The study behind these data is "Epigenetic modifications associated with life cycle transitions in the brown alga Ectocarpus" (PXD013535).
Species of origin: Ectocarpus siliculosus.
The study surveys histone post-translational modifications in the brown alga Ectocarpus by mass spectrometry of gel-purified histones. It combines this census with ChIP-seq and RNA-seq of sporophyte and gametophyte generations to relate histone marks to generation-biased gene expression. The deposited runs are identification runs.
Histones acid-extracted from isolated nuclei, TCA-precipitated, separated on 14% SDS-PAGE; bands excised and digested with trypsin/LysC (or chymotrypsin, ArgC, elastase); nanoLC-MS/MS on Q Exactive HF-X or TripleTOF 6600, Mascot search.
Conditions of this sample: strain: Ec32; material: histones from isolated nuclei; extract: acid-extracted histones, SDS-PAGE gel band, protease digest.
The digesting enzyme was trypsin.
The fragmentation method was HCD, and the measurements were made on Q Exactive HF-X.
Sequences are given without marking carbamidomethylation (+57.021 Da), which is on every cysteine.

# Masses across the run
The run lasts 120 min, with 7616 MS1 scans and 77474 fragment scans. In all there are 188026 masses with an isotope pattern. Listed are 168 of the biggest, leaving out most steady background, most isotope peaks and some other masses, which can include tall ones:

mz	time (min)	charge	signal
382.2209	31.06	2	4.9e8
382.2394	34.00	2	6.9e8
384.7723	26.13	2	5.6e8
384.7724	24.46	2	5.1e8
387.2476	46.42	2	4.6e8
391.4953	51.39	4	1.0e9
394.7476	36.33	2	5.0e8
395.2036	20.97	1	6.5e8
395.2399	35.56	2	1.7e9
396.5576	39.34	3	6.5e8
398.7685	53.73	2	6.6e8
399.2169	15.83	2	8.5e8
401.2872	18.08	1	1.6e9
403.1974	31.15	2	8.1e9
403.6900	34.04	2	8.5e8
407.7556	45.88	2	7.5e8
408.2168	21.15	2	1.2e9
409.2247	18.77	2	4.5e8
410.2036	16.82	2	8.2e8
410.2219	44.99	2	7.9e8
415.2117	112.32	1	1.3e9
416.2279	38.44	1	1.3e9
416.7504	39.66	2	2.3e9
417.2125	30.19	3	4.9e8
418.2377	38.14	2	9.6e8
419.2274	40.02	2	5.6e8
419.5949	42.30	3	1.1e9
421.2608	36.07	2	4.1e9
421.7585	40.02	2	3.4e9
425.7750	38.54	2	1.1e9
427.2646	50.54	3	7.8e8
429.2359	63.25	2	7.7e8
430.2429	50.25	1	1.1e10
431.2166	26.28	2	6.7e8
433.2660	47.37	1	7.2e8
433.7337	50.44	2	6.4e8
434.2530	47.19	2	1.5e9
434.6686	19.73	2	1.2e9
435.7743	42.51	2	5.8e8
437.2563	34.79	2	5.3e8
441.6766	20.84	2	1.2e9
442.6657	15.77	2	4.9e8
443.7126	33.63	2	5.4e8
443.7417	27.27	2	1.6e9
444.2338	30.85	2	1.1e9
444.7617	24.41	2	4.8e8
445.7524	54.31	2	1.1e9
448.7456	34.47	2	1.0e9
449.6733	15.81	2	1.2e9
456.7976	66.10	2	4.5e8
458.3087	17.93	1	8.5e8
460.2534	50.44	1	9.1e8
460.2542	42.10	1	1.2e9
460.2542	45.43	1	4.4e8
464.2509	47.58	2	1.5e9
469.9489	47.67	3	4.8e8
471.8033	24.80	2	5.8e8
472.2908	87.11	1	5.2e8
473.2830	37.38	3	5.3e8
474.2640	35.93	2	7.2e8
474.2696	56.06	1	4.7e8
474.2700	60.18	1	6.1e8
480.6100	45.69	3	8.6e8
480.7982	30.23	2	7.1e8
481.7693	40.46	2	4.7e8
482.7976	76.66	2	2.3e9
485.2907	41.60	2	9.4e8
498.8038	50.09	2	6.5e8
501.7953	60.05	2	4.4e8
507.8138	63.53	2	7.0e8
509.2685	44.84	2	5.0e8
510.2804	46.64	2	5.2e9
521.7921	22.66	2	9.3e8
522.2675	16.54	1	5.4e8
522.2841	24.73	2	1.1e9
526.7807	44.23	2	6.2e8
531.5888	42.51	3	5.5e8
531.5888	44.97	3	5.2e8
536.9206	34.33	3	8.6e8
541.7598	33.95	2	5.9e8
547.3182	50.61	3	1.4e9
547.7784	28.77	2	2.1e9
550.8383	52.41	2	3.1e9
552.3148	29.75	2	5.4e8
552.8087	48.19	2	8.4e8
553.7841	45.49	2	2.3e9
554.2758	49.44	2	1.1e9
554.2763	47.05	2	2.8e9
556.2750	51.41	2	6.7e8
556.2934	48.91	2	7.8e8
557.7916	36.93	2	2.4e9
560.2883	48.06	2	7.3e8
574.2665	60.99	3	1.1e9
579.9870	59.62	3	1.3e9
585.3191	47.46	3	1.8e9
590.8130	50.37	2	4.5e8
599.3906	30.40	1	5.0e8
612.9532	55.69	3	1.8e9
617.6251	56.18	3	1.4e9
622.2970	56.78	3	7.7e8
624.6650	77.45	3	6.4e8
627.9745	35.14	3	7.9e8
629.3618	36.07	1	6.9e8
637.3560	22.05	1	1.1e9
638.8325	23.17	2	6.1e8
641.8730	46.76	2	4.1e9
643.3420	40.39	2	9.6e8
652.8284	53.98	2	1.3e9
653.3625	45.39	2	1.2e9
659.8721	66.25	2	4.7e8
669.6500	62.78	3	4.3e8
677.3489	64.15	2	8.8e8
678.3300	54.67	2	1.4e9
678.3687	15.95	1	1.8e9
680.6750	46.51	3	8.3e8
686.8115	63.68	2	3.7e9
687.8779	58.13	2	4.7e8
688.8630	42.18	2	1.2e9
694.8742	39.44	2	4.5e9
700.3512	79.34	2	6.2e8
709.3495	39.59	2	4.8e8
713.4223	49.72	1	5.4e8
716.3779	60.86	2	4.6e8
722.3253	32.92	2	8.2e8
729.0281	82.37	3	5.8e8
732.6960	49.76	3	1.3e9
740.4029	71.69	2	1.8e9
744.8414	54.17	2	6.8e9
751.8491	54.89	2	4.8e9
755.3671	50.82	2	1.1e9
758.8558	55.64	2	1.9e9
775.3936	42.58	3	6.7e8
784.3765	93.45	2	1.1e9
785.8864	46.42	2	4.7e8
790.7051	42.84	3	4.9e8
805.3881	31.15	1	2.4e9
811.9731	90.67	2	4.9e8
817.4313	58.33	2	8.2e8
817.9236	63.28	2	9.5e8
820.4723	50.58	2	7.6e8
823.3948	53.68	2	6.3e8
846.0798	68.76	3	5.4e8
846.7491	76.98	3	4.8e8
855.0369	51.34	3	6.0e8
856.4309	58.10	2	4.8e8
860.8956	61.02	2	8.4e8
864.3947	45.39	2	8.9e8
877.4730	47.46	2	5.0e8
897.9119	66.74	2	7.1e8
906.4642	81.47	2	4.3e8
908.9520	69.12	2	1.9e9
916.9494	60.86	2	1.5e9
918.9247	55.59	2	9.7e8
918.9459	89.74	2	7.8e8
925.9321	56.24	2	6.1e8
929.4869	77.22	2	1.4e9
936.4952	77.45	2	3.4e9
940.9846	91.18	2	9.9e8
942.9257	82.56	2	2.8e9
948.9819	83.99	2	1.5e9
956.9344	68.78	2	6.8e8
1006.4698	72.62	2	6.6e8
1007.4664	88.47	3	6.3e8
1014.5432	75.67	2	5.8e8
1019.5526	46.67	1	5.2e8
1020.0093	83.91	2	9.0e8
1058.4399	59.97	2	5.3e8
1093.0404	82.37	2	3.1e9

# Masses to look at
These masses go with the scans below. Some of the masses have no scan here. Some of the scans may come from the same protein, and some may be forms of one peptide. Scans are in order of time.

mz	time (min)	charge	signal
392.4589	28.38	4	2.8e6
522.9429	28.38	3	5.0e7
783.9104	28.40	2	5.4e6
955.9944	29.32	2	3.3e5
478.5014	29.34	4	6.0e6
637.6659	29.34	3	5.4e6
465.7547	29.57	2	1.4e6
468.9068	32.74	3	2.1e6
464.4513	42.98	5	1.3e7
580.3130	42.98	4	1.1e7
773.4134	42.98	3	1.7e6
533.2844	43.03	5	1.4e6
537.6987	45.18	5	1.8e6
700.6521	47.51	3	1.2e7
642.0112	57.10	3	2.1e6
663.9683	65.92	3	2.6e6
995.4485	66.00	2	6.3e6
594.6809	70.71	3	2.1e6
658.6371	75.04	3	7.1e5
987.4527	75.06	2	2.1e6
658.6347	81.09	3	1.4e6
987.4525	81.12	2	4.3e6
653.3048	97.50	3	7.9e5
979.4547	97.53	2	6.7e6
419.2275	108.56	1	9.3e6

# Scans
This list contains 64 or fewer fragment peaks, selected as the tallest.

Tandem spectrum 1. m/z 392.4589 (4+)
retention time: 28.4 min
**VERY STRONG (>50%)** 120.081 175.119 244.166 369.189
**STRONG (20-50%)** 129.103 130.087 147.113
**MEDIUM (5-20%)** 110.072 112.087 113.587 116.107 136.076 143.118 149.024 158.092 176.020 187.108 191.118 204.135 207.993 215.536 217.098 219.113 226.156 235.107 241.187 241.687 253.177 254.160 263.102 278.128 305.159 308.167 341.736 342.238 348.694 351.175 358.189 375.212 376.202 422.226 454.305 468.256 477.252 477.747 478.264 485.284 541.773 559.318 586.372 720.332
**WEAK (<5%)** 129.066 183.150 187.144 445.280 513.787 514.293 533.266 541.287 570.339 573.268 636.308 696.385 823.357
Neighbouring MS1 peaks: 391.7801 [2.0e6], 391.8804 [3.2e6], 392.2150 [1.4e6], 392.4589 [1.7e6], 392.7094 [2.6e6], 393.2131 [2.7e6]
Best match: RPDVQQFHNANIK
How sure: 0.99
Could also be: none
Source protein: Ribosomal protein L18 (Esi_0321_0011, D8LL36)
Assignments:
147.113  y1
445.280  y4
559.318  y5
696.385  y6
348.694  y6++
422.226  y7++
254.160  b2
369.189  b3
468.256  b4
129.103  y1-H2O
130.087  y1-NH3
477.747  y8-NH3++
541.773  y9-NH3++
351.175  b3-H2O
110.072  immonium H
112.087  immonium R-NH3
120.081  immonium F

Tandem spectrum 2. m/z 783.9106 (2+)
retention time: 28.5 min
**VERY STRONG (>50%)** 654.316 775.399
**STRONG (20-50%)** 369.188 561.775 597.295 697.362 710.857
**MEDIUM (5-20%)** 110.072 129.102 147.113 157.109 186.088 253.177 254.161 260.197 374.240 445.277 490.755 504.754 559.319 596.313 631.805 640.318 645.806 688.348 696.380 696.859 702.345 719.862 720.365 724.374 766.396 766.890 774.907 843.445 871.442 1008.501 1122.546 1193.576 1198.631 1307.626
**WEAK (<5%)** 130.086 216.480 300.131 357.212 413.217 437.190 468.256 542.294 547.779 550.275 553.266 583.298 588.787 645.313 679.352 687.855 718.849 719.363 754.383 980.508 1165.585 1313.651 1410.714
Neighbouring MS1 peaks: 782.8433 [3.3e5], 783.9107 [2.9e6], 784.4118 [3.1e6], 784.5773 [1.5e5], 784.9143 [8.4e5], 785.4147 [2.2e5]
Same neutral mass as scan 1, at another charge and at about the same time. The peaks in common include that scan's b2, b3, b4, y1, y4, y5 and y6.
Best match: RPDVQQFHNANIK
How sure: 0.99
Could also be: none
Source protein: Ribosomal protein L18 (Esi_0321_0011, D8LL36)
Assignments:
147.113  y1
260.197  y2
374.240  y3
445.277  y4
559.319  y5
696.380  y6
843.445  y7
1198.631  y10
1313.651  y11
1410.714  y12
254.161  b2
369.188  b3
468.256  b4
596.313  b5
724.374  b6
871.442  b7
1008.501  b8
504.754  b8++
1122.546  b9
561.775  b9++
1193.576  b10
597.295  b10++
1307.626  b11
654.316  b11++
710.857  b12++
129.102  y1-H2O
130.086  y1-NH3
357.212  y3-NH3
542.294  y5-NH3
679.352  y6-NH3
696.859  y12-H2O++
553.266  b9-NH3++
645.313  b11-H2O++
645.806  b11-NH3++
702.345  b12-NH3++
980.508  a8
1165.585  a10
774.907  prec-H2O++
775.399  prec-NH3++
186.088  int NA
300.131  int NAN
413.217  int NANI
437.190  int HNAN
110.072  immonium H
697.362  y12-H2O++ isotope

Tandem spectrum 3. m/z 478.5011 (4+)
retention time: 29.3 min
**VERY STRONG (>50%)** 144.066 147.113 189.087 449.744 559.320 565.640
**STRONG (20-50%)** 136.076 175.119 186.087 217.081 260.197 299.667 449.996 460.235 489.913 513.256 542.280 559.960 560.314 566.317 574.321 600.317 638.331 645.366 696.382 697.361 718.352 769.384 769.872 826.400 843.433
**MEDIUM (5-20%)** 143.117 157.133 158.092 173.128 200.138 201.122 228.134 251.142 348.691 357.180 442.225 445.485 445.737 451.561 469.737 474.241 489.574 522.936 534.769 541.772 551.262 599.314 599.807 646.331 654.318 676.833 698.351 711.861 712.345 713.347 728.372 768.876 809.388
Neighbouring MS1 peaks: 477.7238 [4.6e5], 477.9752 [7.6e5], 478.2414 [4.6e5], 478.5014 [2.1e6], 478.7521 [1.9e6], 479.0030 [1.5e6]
Compared with scan 2, the neutral mass is about 344.17 Da heavier. The peaks in common include scan 2's y1, y2, y5, y6 and y7. Shifted by that mass, divided by the ion's charge: scan 2's b3 to 713.347 (b6 here), b8++ to 676.833 (b11++ here), b10++ to 769.384 (b13++ here), b11++ to 826.400 (b14++ here).
Best match: DTKRPDVQQFHNANIK
How sure: 0.99
Could also be: none
Source protein: Ribosomal protein L18 (Esi_0321_0011, D8LL36)
Assignments:
147.113  y1
260.197  y2
559.320  y5
696.382  y6
348.691  y6++
843.433  y7
522.936  y13+++
565.640  y14+++
599.314  y15+++
449.744  y15++++
217.081  b2
251.142  b4++
299.667  b5++
713.347  b6
357.180  b6++
534.769  b9++
676.833  b11++
451.561  b11+++
489.574  b12+++
769.384  b13++
513.256  b13+++
826.400  b14++
551.262  b14+++
541.772  y9-NH3++
599.807  b10-NH3++
189.087  a2
474.241  prec-NH3++++
158.092  int NA-CO
186.087  int NA
200.138  int VQ-CO
228.134  int VQ
449.996  y15++++ isotope
489.913  b12+++ isotope

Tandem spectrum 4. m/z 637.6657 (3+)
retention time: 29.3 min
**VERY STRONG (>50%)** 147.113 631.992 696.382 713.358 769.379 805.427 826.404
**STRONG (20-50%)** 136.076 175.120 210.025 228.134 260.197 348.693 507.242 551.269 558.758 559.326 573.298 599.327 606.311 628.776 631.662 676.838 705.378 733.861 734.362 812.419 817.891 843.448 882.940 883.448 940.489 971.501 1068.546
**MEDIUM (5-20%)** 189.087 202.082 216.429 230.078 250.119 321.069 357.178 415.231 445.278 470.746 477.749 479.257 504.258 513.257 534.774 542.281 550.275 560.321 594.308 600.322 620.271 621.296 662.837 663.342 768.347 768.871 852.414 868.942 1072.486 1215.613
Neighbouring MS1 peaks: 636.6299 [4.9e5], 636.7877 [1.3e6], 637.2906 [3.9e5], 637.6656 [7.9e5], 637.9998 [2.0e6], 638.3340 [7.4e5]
Same neutral mass as scan 3, in a different charge state and at about the same time. Shared peaks include scan 3's b14++, y1, y2, y5, y6, y6++, y7 and y15+++.
Best match: DTKRPDVQQFHNANIK
How sure: 0.99
Could also be: none
Source protein: Ribosomal protein L18 (Esi_0321_0011, D8LL36)
Assignments:
147.113  y1
260.197  y2
445.278  y4
559.326  y5
696.382  y6
348.693  y6++
843.448  y7
971.501  y8
599.327  y15+++
713.358  b6
357.178  b6++
812.419  b7
940.489  b8
470.746  b8++
1068.546  b9
534.774  b9++
1215.613  b10
676.838  b11++
733.861  b12++
769.379  b13++
826.404  b14++
882.940  b15++
477.749  y8-NH3++
817.891  b14-NH3++
189.087  a2
631.662  prec-H2O+++
631.992  prec-NH3+++
228.134  int VQ
734.362  b12++ isotope
883.448  b15++ isotope

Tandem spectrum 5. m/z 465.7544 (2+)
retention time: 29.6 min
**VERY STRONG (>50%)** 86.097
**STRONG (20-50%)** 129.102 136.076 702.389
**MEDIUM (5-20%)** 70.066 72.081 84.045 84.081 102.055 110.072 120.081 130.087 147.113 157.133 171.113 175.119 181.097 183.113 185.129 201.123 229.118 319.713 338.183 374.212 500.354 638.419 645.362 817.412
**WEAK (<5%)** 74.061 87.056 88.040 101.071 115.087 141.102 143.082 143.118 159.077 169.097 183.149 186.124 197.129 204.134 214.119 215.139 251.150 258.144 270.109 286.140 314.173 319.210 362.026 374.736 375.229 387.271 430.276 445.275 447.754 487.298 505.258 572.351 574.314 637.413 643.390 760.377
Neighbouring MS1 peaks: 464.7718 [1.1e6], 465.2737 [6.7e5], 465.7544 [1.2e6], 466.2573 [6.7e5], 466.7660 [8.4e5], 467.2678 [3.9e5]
Best match: LDGGTLAQR
How sure: 0.99
Could also be: none
Source protein: Serine/threonine-protein kinase CTR1 (PK, D8LRV2)
Assignments:
175.119  y1
374.212  y3
487.298  y4
645.362  y6
702.389  y7
817.412  y8
229.118  b2
286.140  b3
201.123  a2
258.144  a3
74.061  immonium T
84.045  immonium Q-NH3
86.097  immonium L/I
88.040  immonium D
101.071  immonium Q

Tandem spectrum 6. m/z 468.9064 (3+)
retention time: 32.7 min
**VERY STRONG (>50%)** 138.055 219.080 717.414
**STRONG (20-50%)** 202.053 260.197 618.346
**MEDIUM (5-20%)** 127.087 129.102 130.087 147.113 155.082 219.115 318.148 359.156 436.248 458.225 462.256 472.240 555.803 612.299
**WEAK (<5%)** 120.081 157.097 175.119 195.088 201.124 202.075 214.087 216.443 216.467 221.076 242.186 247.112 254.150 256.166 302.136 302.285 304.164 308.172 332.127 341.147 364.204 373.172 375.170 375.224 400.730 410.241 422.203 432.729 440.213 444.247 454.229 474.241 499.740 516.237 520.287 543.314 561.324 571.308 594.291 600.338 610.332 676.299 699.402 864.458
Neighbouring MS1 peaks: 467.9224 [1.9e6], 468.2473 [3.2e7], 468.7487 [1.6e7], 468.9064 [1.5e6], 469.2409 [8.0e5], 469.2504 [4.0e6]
Best match: unknown
Some peaks fit a peptide that may have been co-isolated: AM[+15.9949]VGVSDIK (2+), giving y1 147.113, b2 219.080, y2 260.197, b3 318.148, b4 375.170, y3 375.224, y4 462.256, b5 474.241, y5 561.324, y6 618.346, b7 676.299, y7 717.414

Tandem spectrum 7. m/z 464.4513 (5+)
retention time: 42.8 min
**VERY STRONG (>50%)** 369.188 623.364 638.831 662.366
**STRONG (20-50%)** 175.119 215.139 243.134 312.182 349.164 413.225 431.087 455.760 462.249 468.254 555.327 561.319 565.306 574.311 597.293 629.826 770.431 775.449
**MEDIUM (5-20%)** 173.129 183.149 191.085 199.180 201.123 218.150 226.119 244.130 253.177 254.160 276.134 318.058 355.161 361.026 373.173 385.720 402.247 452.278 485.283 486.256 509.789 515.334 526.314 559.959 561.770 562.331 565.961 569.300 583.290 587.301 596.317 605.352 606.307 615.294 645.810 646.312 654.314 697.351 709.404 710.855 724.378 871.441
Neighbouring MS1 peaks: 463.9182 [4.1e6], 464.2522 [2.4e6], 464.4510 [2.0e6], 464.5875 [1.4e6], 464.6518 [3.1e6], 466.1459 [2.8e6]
Relative to scan 2, this peptide measures about 751.41 Da heavier. Shared peaks include scan 2's b4, b5, b6, b7, b9++, b10++, b11++ and b12++.
Best match: RPDVQQFHNANIKFPLTHR
How sure: 0.99
Could also be: none
Source protein: Ribosomal protein L18 (Esi_0321_0011, D8LL36)
Assignments:
175.119  y1
312.182  y2
413.225  y3
526.314  y4
623.364  y5
770.431  y6
385.720  y6++
254.160  b2
369.188  b3
468.254  b4
596.317  b5
724.378  b6
871.441  b7
561.770  b9++
597.293  b10++
654.314  b11++
710.855  b12++
565.961  b14+++
605.352  y5-H2O
226.119  b4-NH3++
645.810  b11-NH3++
646.312  b11-NH3++ isotope

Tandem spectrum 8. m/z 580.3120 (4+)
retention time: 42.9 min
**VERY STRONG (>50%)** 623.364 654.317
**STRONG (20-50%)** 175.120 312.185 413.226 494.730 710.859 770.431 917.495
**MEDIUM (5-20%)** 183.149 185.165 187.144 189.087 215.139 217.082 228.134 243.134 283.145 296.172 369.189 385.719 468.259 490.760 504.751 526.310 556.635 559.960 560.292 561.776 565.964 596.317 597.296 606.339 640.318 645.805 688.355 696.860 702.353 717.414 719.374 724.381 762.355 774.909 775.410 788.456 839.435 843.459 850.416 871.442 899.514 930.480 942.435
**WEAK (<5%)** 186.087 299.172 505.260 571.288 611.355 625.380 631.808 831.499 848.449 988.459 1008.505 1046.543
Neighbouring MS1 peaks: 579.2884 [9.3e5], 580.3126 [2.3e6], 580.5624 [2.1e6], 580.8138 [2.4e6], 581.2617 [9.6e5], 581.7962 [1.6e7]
The same neutral mass as scan 7, in a different charge state and at about the same time. Recurring here: scan 7's b12++, b14+++, y1, y3, y4, y5, y6 and y6++.
Best match: RPDVQQFHNANIKFPLTHR
How sure: 0.99
Could also be: none
Source protein: Ribosomal protein L18 (Esi_0321_0011, D8LL36)
Assignments:
175.120  y1
413.226  y3
526.310  y4
623.364  y5
312.185  y5++
770.431  y6
385.719  y6++
369.189  b3
468.259  b4
596.317  b5
724.381  b6
871.442  b7
1008.505  b8
504.751  b8++
561.776  b9++
597.296  b10++
654.317  b11++
710.859  b12++
774.909  b13++
848.449  b14++
565.964  b14+++
606.339  y5-NH3
645.805  b11-NH3++
702.353  b12-NH3++
839.435  b14-H2O++
186.087  int NA
187.144  int LT-CO
215.139  int LT
228.134  int VQ
299.172  int ANI
775.410  b13++ isotope

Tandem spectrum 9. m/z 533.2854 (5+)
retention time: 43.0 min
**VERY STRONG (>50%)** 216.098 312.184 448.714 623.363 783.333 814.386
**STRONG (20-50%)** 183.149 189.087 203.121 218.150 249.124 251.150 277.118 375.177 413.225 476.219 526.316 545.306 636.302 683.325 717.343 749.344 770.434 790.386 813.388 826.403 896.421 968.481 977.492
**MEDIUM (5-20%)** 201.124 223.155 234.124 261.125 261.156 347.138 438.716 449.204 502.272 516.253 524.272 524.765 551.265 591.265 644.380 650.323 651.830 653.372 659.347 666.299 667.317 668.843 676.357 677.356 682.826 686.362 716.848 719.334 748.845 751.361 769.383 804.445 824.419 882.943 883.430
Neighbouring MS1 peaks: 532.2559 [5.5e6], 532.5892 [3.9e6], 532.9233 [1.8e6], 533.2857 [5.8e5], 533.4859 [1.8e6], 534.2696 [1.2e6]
Compared with scan 7, the neutral mass is about 344.17 Da heavier. Recurring here: scan 7's y3, y4, y5 and y6. Shifted by that mass, divided by the ion's charge: that scan's b10++ to 769.383 (b13++ here), b11++ to 826.403 (b14++ here), b12++ to 882.943 (b15++ here).
Best match: DTKRPDVQQFHNANIKFPLTHR
How sure: 0.90
Could also be: none
Source protein: Ribosomal protein L18 (Esi_0321_0011, D8LL36)
Assignments:
413.225  y3
526.316  y4
623.363  y5
312.184  y5++
770.434  y6
769.383  b13++
826.403  b14++
551.265  b14+++
882.943  b15++
189.087  a2

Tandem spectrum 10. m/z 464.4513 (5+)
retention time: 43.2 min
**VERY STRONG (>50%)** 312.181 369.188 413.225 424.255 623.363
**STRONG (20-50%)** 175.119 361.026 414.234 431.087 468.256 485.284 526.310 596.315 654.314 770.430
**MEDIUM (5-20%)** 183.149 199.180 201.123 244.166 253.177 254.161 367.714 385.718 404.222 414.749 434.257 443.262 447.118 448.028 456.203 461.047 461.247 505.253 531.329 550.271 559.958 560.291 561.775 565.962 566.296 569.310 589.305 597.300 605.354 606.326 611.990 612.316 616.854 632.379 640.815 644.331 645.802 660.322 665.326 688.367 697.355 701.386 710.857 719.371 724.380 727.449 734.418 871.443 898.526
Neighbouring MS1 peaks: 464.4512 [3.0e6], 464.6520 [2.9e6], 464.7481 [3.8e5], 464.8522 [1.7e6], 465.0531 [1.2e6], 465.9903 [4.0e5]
Same precursor as scan 7 and at about the same time. Recurring here: that scan's b14+++, y1, y2, y3, y4, y5, y6 and y6++.
Best match: RPDVQQFHNANIKFPLTHR
How sure: 0.99
Could also be: none
Source protein: Ribosomal protein L18 (Esi_0321_0011, D8LL36)
Assignments:
175.119  y1
312.181  y2
413.225  y3
526.310  y4
623.363  y5
770.430  y6
385.718  y6++
898.526  y7
254.161  b2
369.188  b3
468.256  b4
596.315  b5
724.380  b6
871.443  b7
561.775  b9++
597.300  b10++
654.314  b11++
710.857  b12++
565.962  b14+++
605.354  y5-H2O
645.802  b11-NH3++
461.047  prec-NH3^5
461.247  prec-NH3^5 isotope
566.296  b14+++ isotope

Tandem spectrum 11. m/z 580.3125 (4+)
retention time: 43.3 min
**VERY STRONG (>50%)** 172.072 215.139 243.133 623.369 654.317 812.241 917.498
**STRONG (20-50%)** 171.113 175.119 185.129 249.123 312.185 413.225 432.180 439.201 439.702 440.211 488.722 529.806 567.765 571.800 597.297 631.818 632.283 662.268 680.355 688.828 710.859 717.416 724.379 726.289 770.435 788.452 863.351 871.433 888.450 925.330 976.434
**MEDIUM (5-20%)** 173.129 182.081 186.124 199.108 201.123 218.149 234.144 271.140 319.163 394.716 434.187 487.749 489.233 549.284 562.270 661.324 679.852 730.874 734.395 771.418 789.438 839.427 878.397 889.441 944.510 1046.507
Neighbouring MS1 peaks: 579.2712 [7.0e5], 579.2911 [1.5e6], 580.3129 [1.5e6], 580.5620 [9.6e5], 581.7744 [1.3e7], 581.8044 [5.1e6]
Same neutral mass as scan 7, at another charge and at about the same time. Shared peaks include scan 7's b7, b10++, b11++, b12++, y1, y3, y5 and y6.
Best match: RPDVQQFHNANIKFPLTHR
How sure: 0.99
Could also be: none
Source protein: Ribosomal protein L18 (Esi_0321_0011, D8LL36)
Assignments:
175.119  y1
413.225  y3
623.369  y5
312.185  y5++
770.435  y6
724.379  b6
871.433  b7
597.297  b10++
654.317  b11++
710.859  b12++
839.427  b14-H2O++
888.450  b15-NH3++
944.510  b16-H2O++

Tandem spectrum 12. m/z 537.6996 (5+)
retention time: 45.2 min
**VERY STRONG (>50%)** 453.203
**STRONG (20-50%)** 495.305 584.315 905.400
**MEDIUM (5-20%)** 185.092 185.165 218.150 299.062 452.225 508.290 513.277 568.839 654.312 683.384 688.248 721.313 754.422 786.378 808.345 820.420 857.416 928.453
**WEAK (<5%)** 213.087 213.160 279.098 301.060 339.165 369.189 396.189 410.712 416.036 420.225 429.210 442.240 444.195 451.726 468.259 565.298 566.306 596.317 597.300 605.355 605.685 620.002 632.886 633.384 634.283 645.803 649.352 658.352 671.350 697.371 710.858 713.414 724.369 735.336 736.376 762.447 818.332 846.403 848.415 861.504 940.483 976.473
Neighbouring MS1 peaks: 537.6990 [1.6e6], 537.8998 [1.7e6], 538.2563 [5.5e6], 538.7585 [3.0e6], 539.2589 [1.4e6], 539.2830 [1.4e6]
Against scan 11, the neutral mass is about 366.24 Da heavier. Shared peaks include scan 11's b6, b10++, b11++ and b12++. Moved by the same mass, divided by the ion's charge: scan 11's y5++ to 495.305 (y8++ here).
Best match: RPDVQQFHNANIKFPLTHRLPR
How sure: 0.90
Could also be: none
Source protein: Ribosomal protein L18 (Esi_0321_0011, D8LL36)
Assignments:
495.305  y8++
568.839  y9++
632.886  y10++
605.355  y15+++
369.189  b3
468.259  b4
596.317  b5
724.369  b6
597.300  b10++
654.312  b11++
710.858  b12++
762.447  y6-NH3
645.803  b11-NH3++
605.685  y15+++ isotope
633.384  y10++ isotope
Looks chimeric with: GLPSSWDDAK (2+), giving y2 218.150, y5 634.283, y6 721.313, y7 808.345, y8 905.400

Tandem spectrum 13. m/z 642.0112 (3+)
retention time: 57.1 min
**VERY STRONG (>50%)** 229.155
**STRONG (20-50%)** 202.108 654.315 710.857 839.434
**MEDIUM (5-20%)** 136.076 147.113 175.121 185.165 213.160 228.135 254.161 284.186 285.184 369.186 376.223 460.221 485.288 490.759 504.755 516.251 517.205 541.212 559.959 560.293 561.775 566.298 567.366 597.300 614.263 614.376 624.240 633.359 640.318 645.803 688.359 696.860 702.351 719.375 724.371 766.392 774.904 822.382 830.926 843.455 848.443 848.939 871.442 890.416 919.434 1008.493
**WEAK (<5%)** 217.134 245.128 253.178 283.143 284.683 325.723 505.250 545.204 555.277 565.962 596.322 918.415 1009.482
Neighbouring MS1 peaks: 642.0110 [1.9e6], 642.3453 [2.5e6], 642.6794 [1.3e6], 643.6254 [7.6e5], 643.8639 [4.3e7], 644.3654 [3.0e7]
Against scan 2, the neutral mass is about 357.21 Da heavier. Shared peaks include that scan's b6, b7, b8, b8++, b9++, b10++, b11++ and b12++.
Best match: RPDVQQFHNANIKFPL
How sure: 0.99
Could also be: none
Source protein: Ribosomal protein L18 (Esi_0321_0011, D8LL36)
Assignments:
229.155  y2
376.223  y3
254.161  b2
369.186  b3
724.371  b6
871.442  b7
1008.493  b8
504.755  b8++
561.775  b9++
597.300  b10++
654.315  b11++
710.857  b12++
774.904  b13++
848.443  b14++
645.803  b11-NH3++
702.351  b12-NH3++
766.392  b13-NH3++
839.434  b14-H2O++
217.134  int FP-CO
228.135  int VQ
245.128  int FP
848.939  b14++ isotope

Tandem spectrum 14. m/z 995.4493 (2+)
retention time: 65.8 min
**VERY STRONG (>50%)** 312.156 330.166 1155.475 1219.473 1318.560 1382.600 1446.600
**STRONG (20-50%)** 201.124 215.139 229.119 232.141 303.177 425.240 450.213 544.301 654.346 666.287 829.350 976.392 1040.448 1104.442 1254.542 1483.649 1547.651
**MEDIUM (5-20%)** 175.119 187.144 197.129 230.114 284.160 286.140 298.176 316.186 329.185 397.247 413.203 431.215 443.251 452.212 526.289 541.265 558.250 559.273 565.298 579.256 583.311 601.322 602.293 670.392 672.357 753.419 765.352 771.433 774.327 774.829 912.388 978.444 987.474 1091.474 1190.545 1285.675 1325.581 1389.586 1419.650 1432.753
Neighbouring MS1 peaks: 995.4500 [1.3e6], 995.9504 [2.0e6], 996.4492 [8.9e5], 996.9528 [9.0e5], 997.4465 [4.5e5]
Best match: DLTLTGAVDQM[+15.9949]YSEM[+15.9949]AGR
How sure: 0.99
Could also be: none
Source protein: Ribosomal protein L18 (Esi_0321_0011, D8LL36)
Assignments:
175.119  y1
232.141  y2
303.177  y3
450.213  y4
579.256  y5
666.287  y6
829.350  y7
976.392  y8
1104.442  y9
1219.473  y10
1389.586  y12
1446.600  y13
1547.651  y14
774.327  y14++
229.119  b2
330.166  b3
443.251  b4
544.301  b5
601.322  b6
672.357  b7
771.433  b8
602.293  y6-CH4SO
765.352  y7-CH4SO
912.388  y8-CH4SO
1040.448  y9-CH4SO
1155.475  y10-CH4SO
1254.542  y11-CH4SO
1325.581  y12-CH4SO
1382.600  y13-CH4SO
1483.649  y14-CH4SO
312.156  b3-H2O
425.240  b4-H2O
526.289  b5-H2O
583.311  b6-H2O
654.346  b7-H2O
753.419  b8-H2O
201.124  a2
187.144  int LT-CO
197.129  int LT-H2O
215.139  int LT
230.114  int TGA
286.140  int AVD
298.176  int TLT-H2O
316.186  int TLT
774.829  y14++ isotope
Looks chimeric with: SQDNIFDSNTVVGGPQAIK (2+), giving b5 558.250, y7 670.392, y13 1285.675, y14 1432.753

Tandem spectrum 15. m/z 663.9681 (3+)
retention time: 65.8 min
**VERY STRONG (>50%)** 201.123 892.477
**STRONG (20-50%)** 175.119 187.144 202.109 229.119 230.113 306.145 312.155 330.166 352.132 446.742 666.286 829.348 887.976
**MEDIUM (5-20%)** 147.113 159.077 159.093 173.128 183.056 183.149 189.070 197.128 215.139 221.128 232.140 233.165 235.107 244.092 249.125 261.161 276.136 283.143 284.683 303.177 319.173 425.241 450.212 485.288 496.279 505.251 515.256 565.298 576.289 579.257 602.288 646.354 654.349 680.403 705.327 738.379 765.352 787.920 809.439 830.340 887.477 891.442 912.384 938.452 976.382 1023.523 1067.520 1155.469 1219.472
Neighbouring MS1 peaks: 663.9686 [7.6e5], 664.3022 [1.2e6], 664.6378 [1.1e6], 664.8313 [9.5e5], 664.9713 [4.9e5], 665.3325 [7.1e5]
The same neutral mass as scan 14, at another charge and at about the same time. The peaks in common include that scan's y2, y3, y4, y5, y6, y7, y8 and y10.
Best match: DLTLTGAVDQM[+15.9949]YSEM[+15.9949]AGR
How sure: 0.99
Could also be: none
Source protein: Ribosomal protein L18 (Esi_0321_0011, D8LL36)
Assignments:
175.119  y1
232.140  y2
303.177  y3
450.212  y4
579.257  y5
666.286  y6
829.348  y7
976.382  y8
1219.472  y10
229.119  b2
330.166  b3
515.256  y5-CH4SO
602.288  y6-CH4SO
765.352  y7-CH4SO
912.384  y8-CH4SO
1155.469  y10-CH4SO
312.155  b3-H2O
425.241  b4-H2O
654.349  b7-H2O
201.123  a2
230.113  int TGA

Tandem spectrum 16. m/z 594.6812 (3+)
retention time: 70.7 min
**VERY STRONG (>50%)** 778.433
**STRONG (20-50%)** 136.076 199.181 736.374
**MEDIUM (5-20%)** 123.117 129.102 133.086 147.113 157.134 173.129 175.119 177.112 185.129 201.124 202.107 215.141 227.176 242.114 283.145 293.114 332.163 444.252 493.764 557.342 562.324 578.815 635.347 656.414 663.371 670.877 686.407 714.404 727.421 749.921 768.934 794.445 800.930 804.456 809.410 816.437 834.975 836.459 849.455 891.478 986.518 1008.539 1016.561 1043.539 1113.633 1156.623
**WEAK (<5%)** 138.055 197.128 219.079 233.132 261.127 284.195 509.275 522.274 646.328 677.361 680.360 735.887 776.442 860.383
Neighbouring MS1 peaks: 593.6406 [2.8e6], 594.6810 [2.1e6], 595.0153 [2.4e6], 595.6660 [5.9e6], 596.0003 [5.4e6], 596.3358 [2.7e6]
Best match: LLGAGTRPEPFLLIER
How sure: 0.90
Could also be: none
Source protein: Serine/threonine-protein kinase CTR1 (PK, D8LRV2)
Assignments:
175.119  y1
1113.633  y9
714.404  y12++
749.921  y13++
778.433  y14++
834.975  y15++
227.176  b2
284.195  b3
804.456  b15++
199.181  a2
Looks chimeric with: IAM[+15.9949]LAILGHITAQNFR (3+), giving b2 185.129, b3 332.163, y6 736.374, y7 849.455, y8 986.518, y9 1043.539, y10 1156.623

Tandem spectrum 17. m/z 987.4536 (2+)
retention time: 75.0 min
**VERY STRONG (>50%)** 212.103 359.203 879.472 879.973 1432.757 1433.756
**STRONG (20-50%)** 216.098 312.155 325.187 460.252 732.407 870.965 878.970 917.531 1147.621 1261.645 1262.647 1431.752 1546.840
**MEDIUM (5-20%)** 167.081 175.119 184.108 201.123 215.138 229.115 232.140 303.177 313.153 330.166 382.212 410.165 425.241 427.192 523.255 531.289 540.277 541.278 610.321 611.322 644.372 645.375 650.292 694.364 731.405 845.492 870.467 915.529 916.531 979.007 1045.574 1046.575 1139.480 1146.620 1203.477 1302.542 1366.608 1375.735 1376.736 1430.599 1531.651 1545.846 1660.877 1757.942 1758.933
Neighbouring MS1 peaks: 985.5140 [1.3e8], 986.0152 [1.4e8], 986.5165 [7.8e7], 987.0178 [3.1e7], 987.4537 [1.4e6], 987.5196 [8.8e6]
Relative to scan 15, the neutral mass is about 15.99 Da lighter. Recurring here: that scan's b2, b3, y1, y2 and y3. Moved by the same mass: that scan's y6 to 650.292, y10 to 1203.477.
Best match: DLTLTGAVDQM[+15.9949]YSEMAGR
How sure: 0.90
Could also be: none
Source protein: Ribosomal protein L18 (Esi_0321_0011, D8LL36)
Assignments:
175.119  y1
232.140  y2
303.177  y3
650.292  y6
1203.477  y10
1302.542  y11
1430.599  y13
1531.651  y14
229.115  b2
330.166  b3
1139.480  y10-CH4SO
1366.608  y13-CH4SO
312.155  b3-H2O
425.241  b4-H2O
201.123  a2

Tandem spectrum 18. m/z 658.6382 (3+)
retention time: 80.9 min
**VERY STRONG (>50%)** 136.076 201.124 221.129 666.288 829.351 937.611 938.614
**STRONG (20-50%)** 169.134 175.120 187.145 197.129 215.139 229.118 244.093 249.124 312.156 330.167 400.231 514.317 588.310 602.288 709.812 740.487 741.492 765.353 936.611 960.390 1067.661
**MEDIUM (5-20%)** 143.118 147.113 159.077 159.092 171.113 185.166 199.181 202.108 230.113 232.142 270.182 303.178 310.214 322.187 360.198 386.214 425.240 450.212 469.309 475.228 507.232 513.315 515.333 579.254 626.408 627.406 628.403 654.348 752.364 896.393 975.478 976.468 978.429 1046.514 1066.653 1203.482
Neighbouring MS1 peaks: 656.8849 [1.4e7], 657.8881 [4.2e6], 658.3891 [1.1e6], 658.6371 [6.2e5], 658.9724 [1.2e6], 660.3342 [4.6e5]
The same neutral mass as scan 17, in a different charge state, but 6 min later. A modification may sit on another residue here, which would move the fragments between the two sites. Shared peaks include that scan's b2, b3, y1, y2, y3 and y10.
Best match: DLTLTGAVDQMYSEM[+15.9949]AGR
How sure: 0.99
Could also be: none
Source protein: Ribosomal protein L18 (Esi_0321_0011, D8LL36)
Assignments:
175.120  y1
232.142  y2
303.178  y3
450.212  y4
579.254  y5
666.288  y6
829.351  y7
960.390  y8
1203.482  y10
229.118  b2
330.167  b3
386.214  y4-CH4SO
602.288  y6-CH4SO
765.353  y7-CH4SO
896.393  y8-CH4SO
312.156  b3-H2O
425.240  b4-H2O
654.348  b7-H2O
201.124  a2
230.113  int TGA
136.076  immonium Y

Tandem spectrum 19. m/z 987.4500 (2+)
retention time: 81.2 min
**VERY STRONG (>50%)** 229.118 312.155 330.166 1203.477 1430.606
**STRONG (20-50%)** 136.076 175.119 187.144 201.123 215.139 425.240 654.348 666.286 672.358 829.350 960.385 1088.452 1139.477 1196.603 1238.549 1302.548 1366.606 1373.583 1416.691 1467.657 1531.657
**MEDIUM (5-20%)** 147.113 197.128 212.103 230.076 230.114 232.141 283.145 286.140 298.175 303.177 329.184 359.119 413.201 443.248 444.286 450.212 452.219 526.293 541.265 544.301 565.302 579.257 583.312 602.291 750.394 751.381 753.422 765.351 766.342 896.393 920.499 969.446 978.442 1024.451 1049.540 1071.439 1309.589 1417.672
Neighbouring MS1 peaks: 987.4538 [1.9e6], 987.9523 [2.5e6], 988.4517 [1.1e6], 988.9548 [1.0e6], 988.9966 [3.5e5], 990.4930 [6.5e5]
The same precursor as scan 17, but 6 min later. A modification may sit on another residue here, which would move the fragments between the two sites. The peaks in common include scan 17's b3, y1, y2, y3, y10, y11, y13 and y14.
Best match: DLTLTGAVDQMYSEM[+15.9949]AGR
How sure: 0.99
Could also be: none
Source protein: Ribosomal protein L18 (Esi_0321_0011, D8LL36)
Assignments:
175.119  y1
232.141  y2
303.177  y3
450.212  y4
579.257  y5
666.286  y6
829.350  y7
960.385  y8
1088.452  y9
1203.477  y10
1302.548  y11
1373.583  y12
1430.606  y13
1531.657  y14
229.118  b2
330.166  b3
443.248  b4
544.301  b5
672.358  b7
602.291  y6-CH4SO
765.351  y7-CH4SO
896.393  y8-CH4SO
1024.451  y9-CH4SO
1139.477  y10-CH4SO
1238.549  y11-CH4SO
1309.589  y12-CH4SO
1366.606  y13-CH4SO
1467.657  y14-CH4SO
312.155  b3-H2O
425.240  b4-H2O
526.293  b5-H2O
583.312  b6-H2O
654.348  b7-H2O
753.422  b8-H2O
201.123  a2
978.442  prec-H2O++
187.144  int LT-CO
197.128  int LT-H2O
212.103  int TGA-H2O
215.139  int LT
230.114  int TGA
286.140  int AVD
329.184  int TGAV
136.076  immonium Y

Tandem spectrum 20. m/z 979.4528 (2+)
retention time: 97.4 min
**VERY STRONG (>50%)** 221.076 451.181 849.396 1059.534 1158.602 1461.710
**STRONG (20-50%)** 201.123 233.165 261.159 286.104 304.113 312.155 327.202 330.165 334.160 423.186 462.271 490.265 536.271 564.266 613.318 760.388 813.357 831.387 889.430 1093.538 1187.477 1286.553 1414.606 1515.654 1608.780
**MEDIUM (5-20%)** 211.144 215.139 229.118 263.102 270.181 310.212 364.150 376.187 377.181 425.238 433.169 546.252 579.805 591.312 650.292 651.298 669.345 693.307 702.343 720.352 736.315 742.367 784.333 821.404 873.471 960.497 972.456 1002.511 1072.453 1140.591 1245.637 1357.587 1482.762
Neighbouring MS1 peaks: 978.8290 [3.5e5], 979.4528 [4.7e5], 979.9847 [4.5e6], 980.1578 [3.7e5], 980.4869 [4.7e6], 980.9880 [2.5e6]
Against scan 19, the neutral mass is about 15.99 Da lighter. Shared peaks include that scan's b2 and b3. Shifted by that mass: that scan's y6 to 650.292, y7 to 813.357, y9 to 1072.453, y10 to 1187.477, y11 to 1286.553.
Best match: DLTLTGAVDQMYSEMAGR
How sure: 0.99
Could also be: none
Source protein: Ribosomal protein L18 (Esi_0321_0011, D8LL36)
Assignments:
650.292  y6
813.357  y7
1072.453  y9
1187.477  y10
1286.553  y11
1357.587  y12
1414.606  y13
1515.654  y14
229.118  b2
330.165  b3
312.155  b3-H2O
425.238  b4-H2O
201.123  a2

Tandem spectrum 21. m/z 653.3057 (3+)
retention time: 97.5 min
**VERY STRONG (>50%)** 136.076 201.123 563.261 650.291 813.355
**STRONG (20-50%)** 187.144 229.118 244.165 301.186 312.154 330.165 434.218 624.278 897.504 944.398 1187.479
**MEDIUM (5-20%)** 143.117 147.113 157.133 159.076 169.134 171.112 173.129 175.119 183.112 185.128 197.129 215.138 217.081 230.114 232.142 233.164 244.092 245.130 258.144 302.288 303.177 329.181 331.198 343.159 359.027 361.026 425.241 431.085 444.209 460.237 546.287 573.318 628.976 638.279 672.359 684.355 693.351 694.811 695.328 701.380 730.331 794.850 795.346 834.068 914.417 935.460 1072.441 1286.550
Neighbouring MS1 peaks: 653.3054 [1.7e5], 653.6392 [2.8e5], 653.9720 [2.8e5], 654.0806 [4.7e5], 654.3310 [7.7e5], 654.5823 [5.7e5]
The same neutral mass as scan 20, at another charge and at about the same time. Shared peaks include scan 20's b2, b3, y6, y7, y10 and y11.
Best match: DLTLTGAVDQMYSEMAGR
How sure: 0.99
Could also be: none
Source protein: Ribosomal protein L18 (Esi_0321_0011, D8LL36)
Assignments:
175.119  y1
232.142  y2
303.177  y3
434.218  y4
563.261  y5
650.291  y6
813.355  y7
944.398  y8
1187.479  y10
1286.550  y11
229.118  b2
330.165  b3
672.359  b7
795.346  y7-H2O
312.154  b3-H2O
425.241  b4-H2O
201.123  a2
143.117  int AV-CO
159.076  int TG
171.112  int AV
187.144  int LT-CO
197.129  int LT-H2O
215.138  int LT
217.081  int SE
230.114  int TGA
244.092  int DQ
329.181  int TGAV
343.159  int VDQ
136.076  immonium Y

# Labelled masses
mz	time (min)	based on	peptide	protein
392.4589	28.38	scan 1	RPDVQQFHNANIK	Ribosomal protein L18 (D8LL36)
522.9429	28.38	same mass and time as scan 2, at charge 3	RPDVQQFHNANIK	Ribosomal protein L18 (D8LL36)
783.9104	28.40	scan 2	RPDVQQFHNANIK	Ribosomal protein L18 (D8LL36)
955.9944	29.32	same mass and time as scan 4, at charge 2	DTKRPDVQQFHNANIK	Ribosomal protein L18 (D8LL36)
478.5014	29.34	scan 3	DTKRPDVQQFHNANIK	Ribosomal protein L18 (D8LL36)
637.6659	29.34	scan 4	DTKRPDVQQFHNANIK	Ribosomal protein L18 (D8LL36)
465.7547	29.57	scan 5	LDGGTLAQR	Serine/threonine-protein kinase CTR1 (D8LRV2)
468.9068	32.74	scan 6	unlabelled	-
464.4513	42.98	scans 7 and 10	RPDVQQFHNANIKFPLTHR	Ribosomal protein L18 (D8LL36)
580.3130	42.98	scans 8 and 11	RPDVQQFHNANIKFPLTHR	Ribosomal protein L18 (D8LL36)
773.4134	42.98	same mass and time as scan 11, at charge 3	RPDVQQFHNANIKFPLTHR	Ribosomal protein L18 (D8LL36)
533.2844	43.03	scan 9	DTKRPDVQQFHNANIKFPLTHR	Ribosomal protein L18 (D8LL36)
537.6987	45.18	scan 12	RPDVQQFHNANIKFPLTHRLPR	Ribosomal protein L18 (D8LL36)
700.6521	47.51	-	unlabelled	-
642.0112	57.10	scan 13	RPDVQQFHNANIKFPL	Ribosomal protein L18 (D8LL36)
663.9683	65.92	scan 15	DLTLTGAVDQM[+15.9949]YSEM[+15.9949]AGR	Ribosomal protein L18 (D8LL36)
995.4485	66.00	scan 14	DLTLTGAVDQM[+15.9949]YSEM[+15.9949]AGR	Ribosomal protein L18 (D8LL36)
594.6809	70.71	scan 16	LLGAGTRPEPFLLIER	Serine/threonine-protein kinase CTR1 (D8LRV2)
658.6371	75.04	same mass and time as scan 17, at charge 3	DLTLTGAVDQM[+15.9949]YSEMAGR	Ribosomal protein L18 (D8LL36)
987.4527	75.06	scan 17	DLTLTGAVDQM[+15.9949]YSEMAGR	Ribosomal protein L18 (D8LL36)
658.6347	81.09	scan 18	DLTLTGAVDQMYSEM[+15.9949]AGR	Ribosomal protein L18 (D8LL36)
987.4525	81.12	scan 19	DLTLTGAVDQMYSEM[+15.9949]AGR	Ribosomal protein L18 (D8LL36)
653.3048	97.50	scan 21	DLTLTGAVDQMYSEMAGR	Ribosomal protein L18 (D8LL36)
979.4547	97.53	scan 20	DLTLTGAVDQMYSEMAGR	Ribosomal protein L18 (D8LL36)
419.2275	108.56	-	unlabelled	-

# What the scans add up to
- Scans 1, 2, 3, 4, 7, 8, 9, 10, 11, 12, 13, 14, 15, 17, 18, 19, 20 and 21: 7 peptides of Ribosomal protein L18 (Esi_0321_0011, D8LL36). These scans cover residues 157-174 and 194-218 of its 238 residues.
- Scans 5 and 16: 2 peptides of Serine/threonine-protein kinase CTR1 (PK, D8LRV2). These scans cover residues 345-369 of its 598 residues.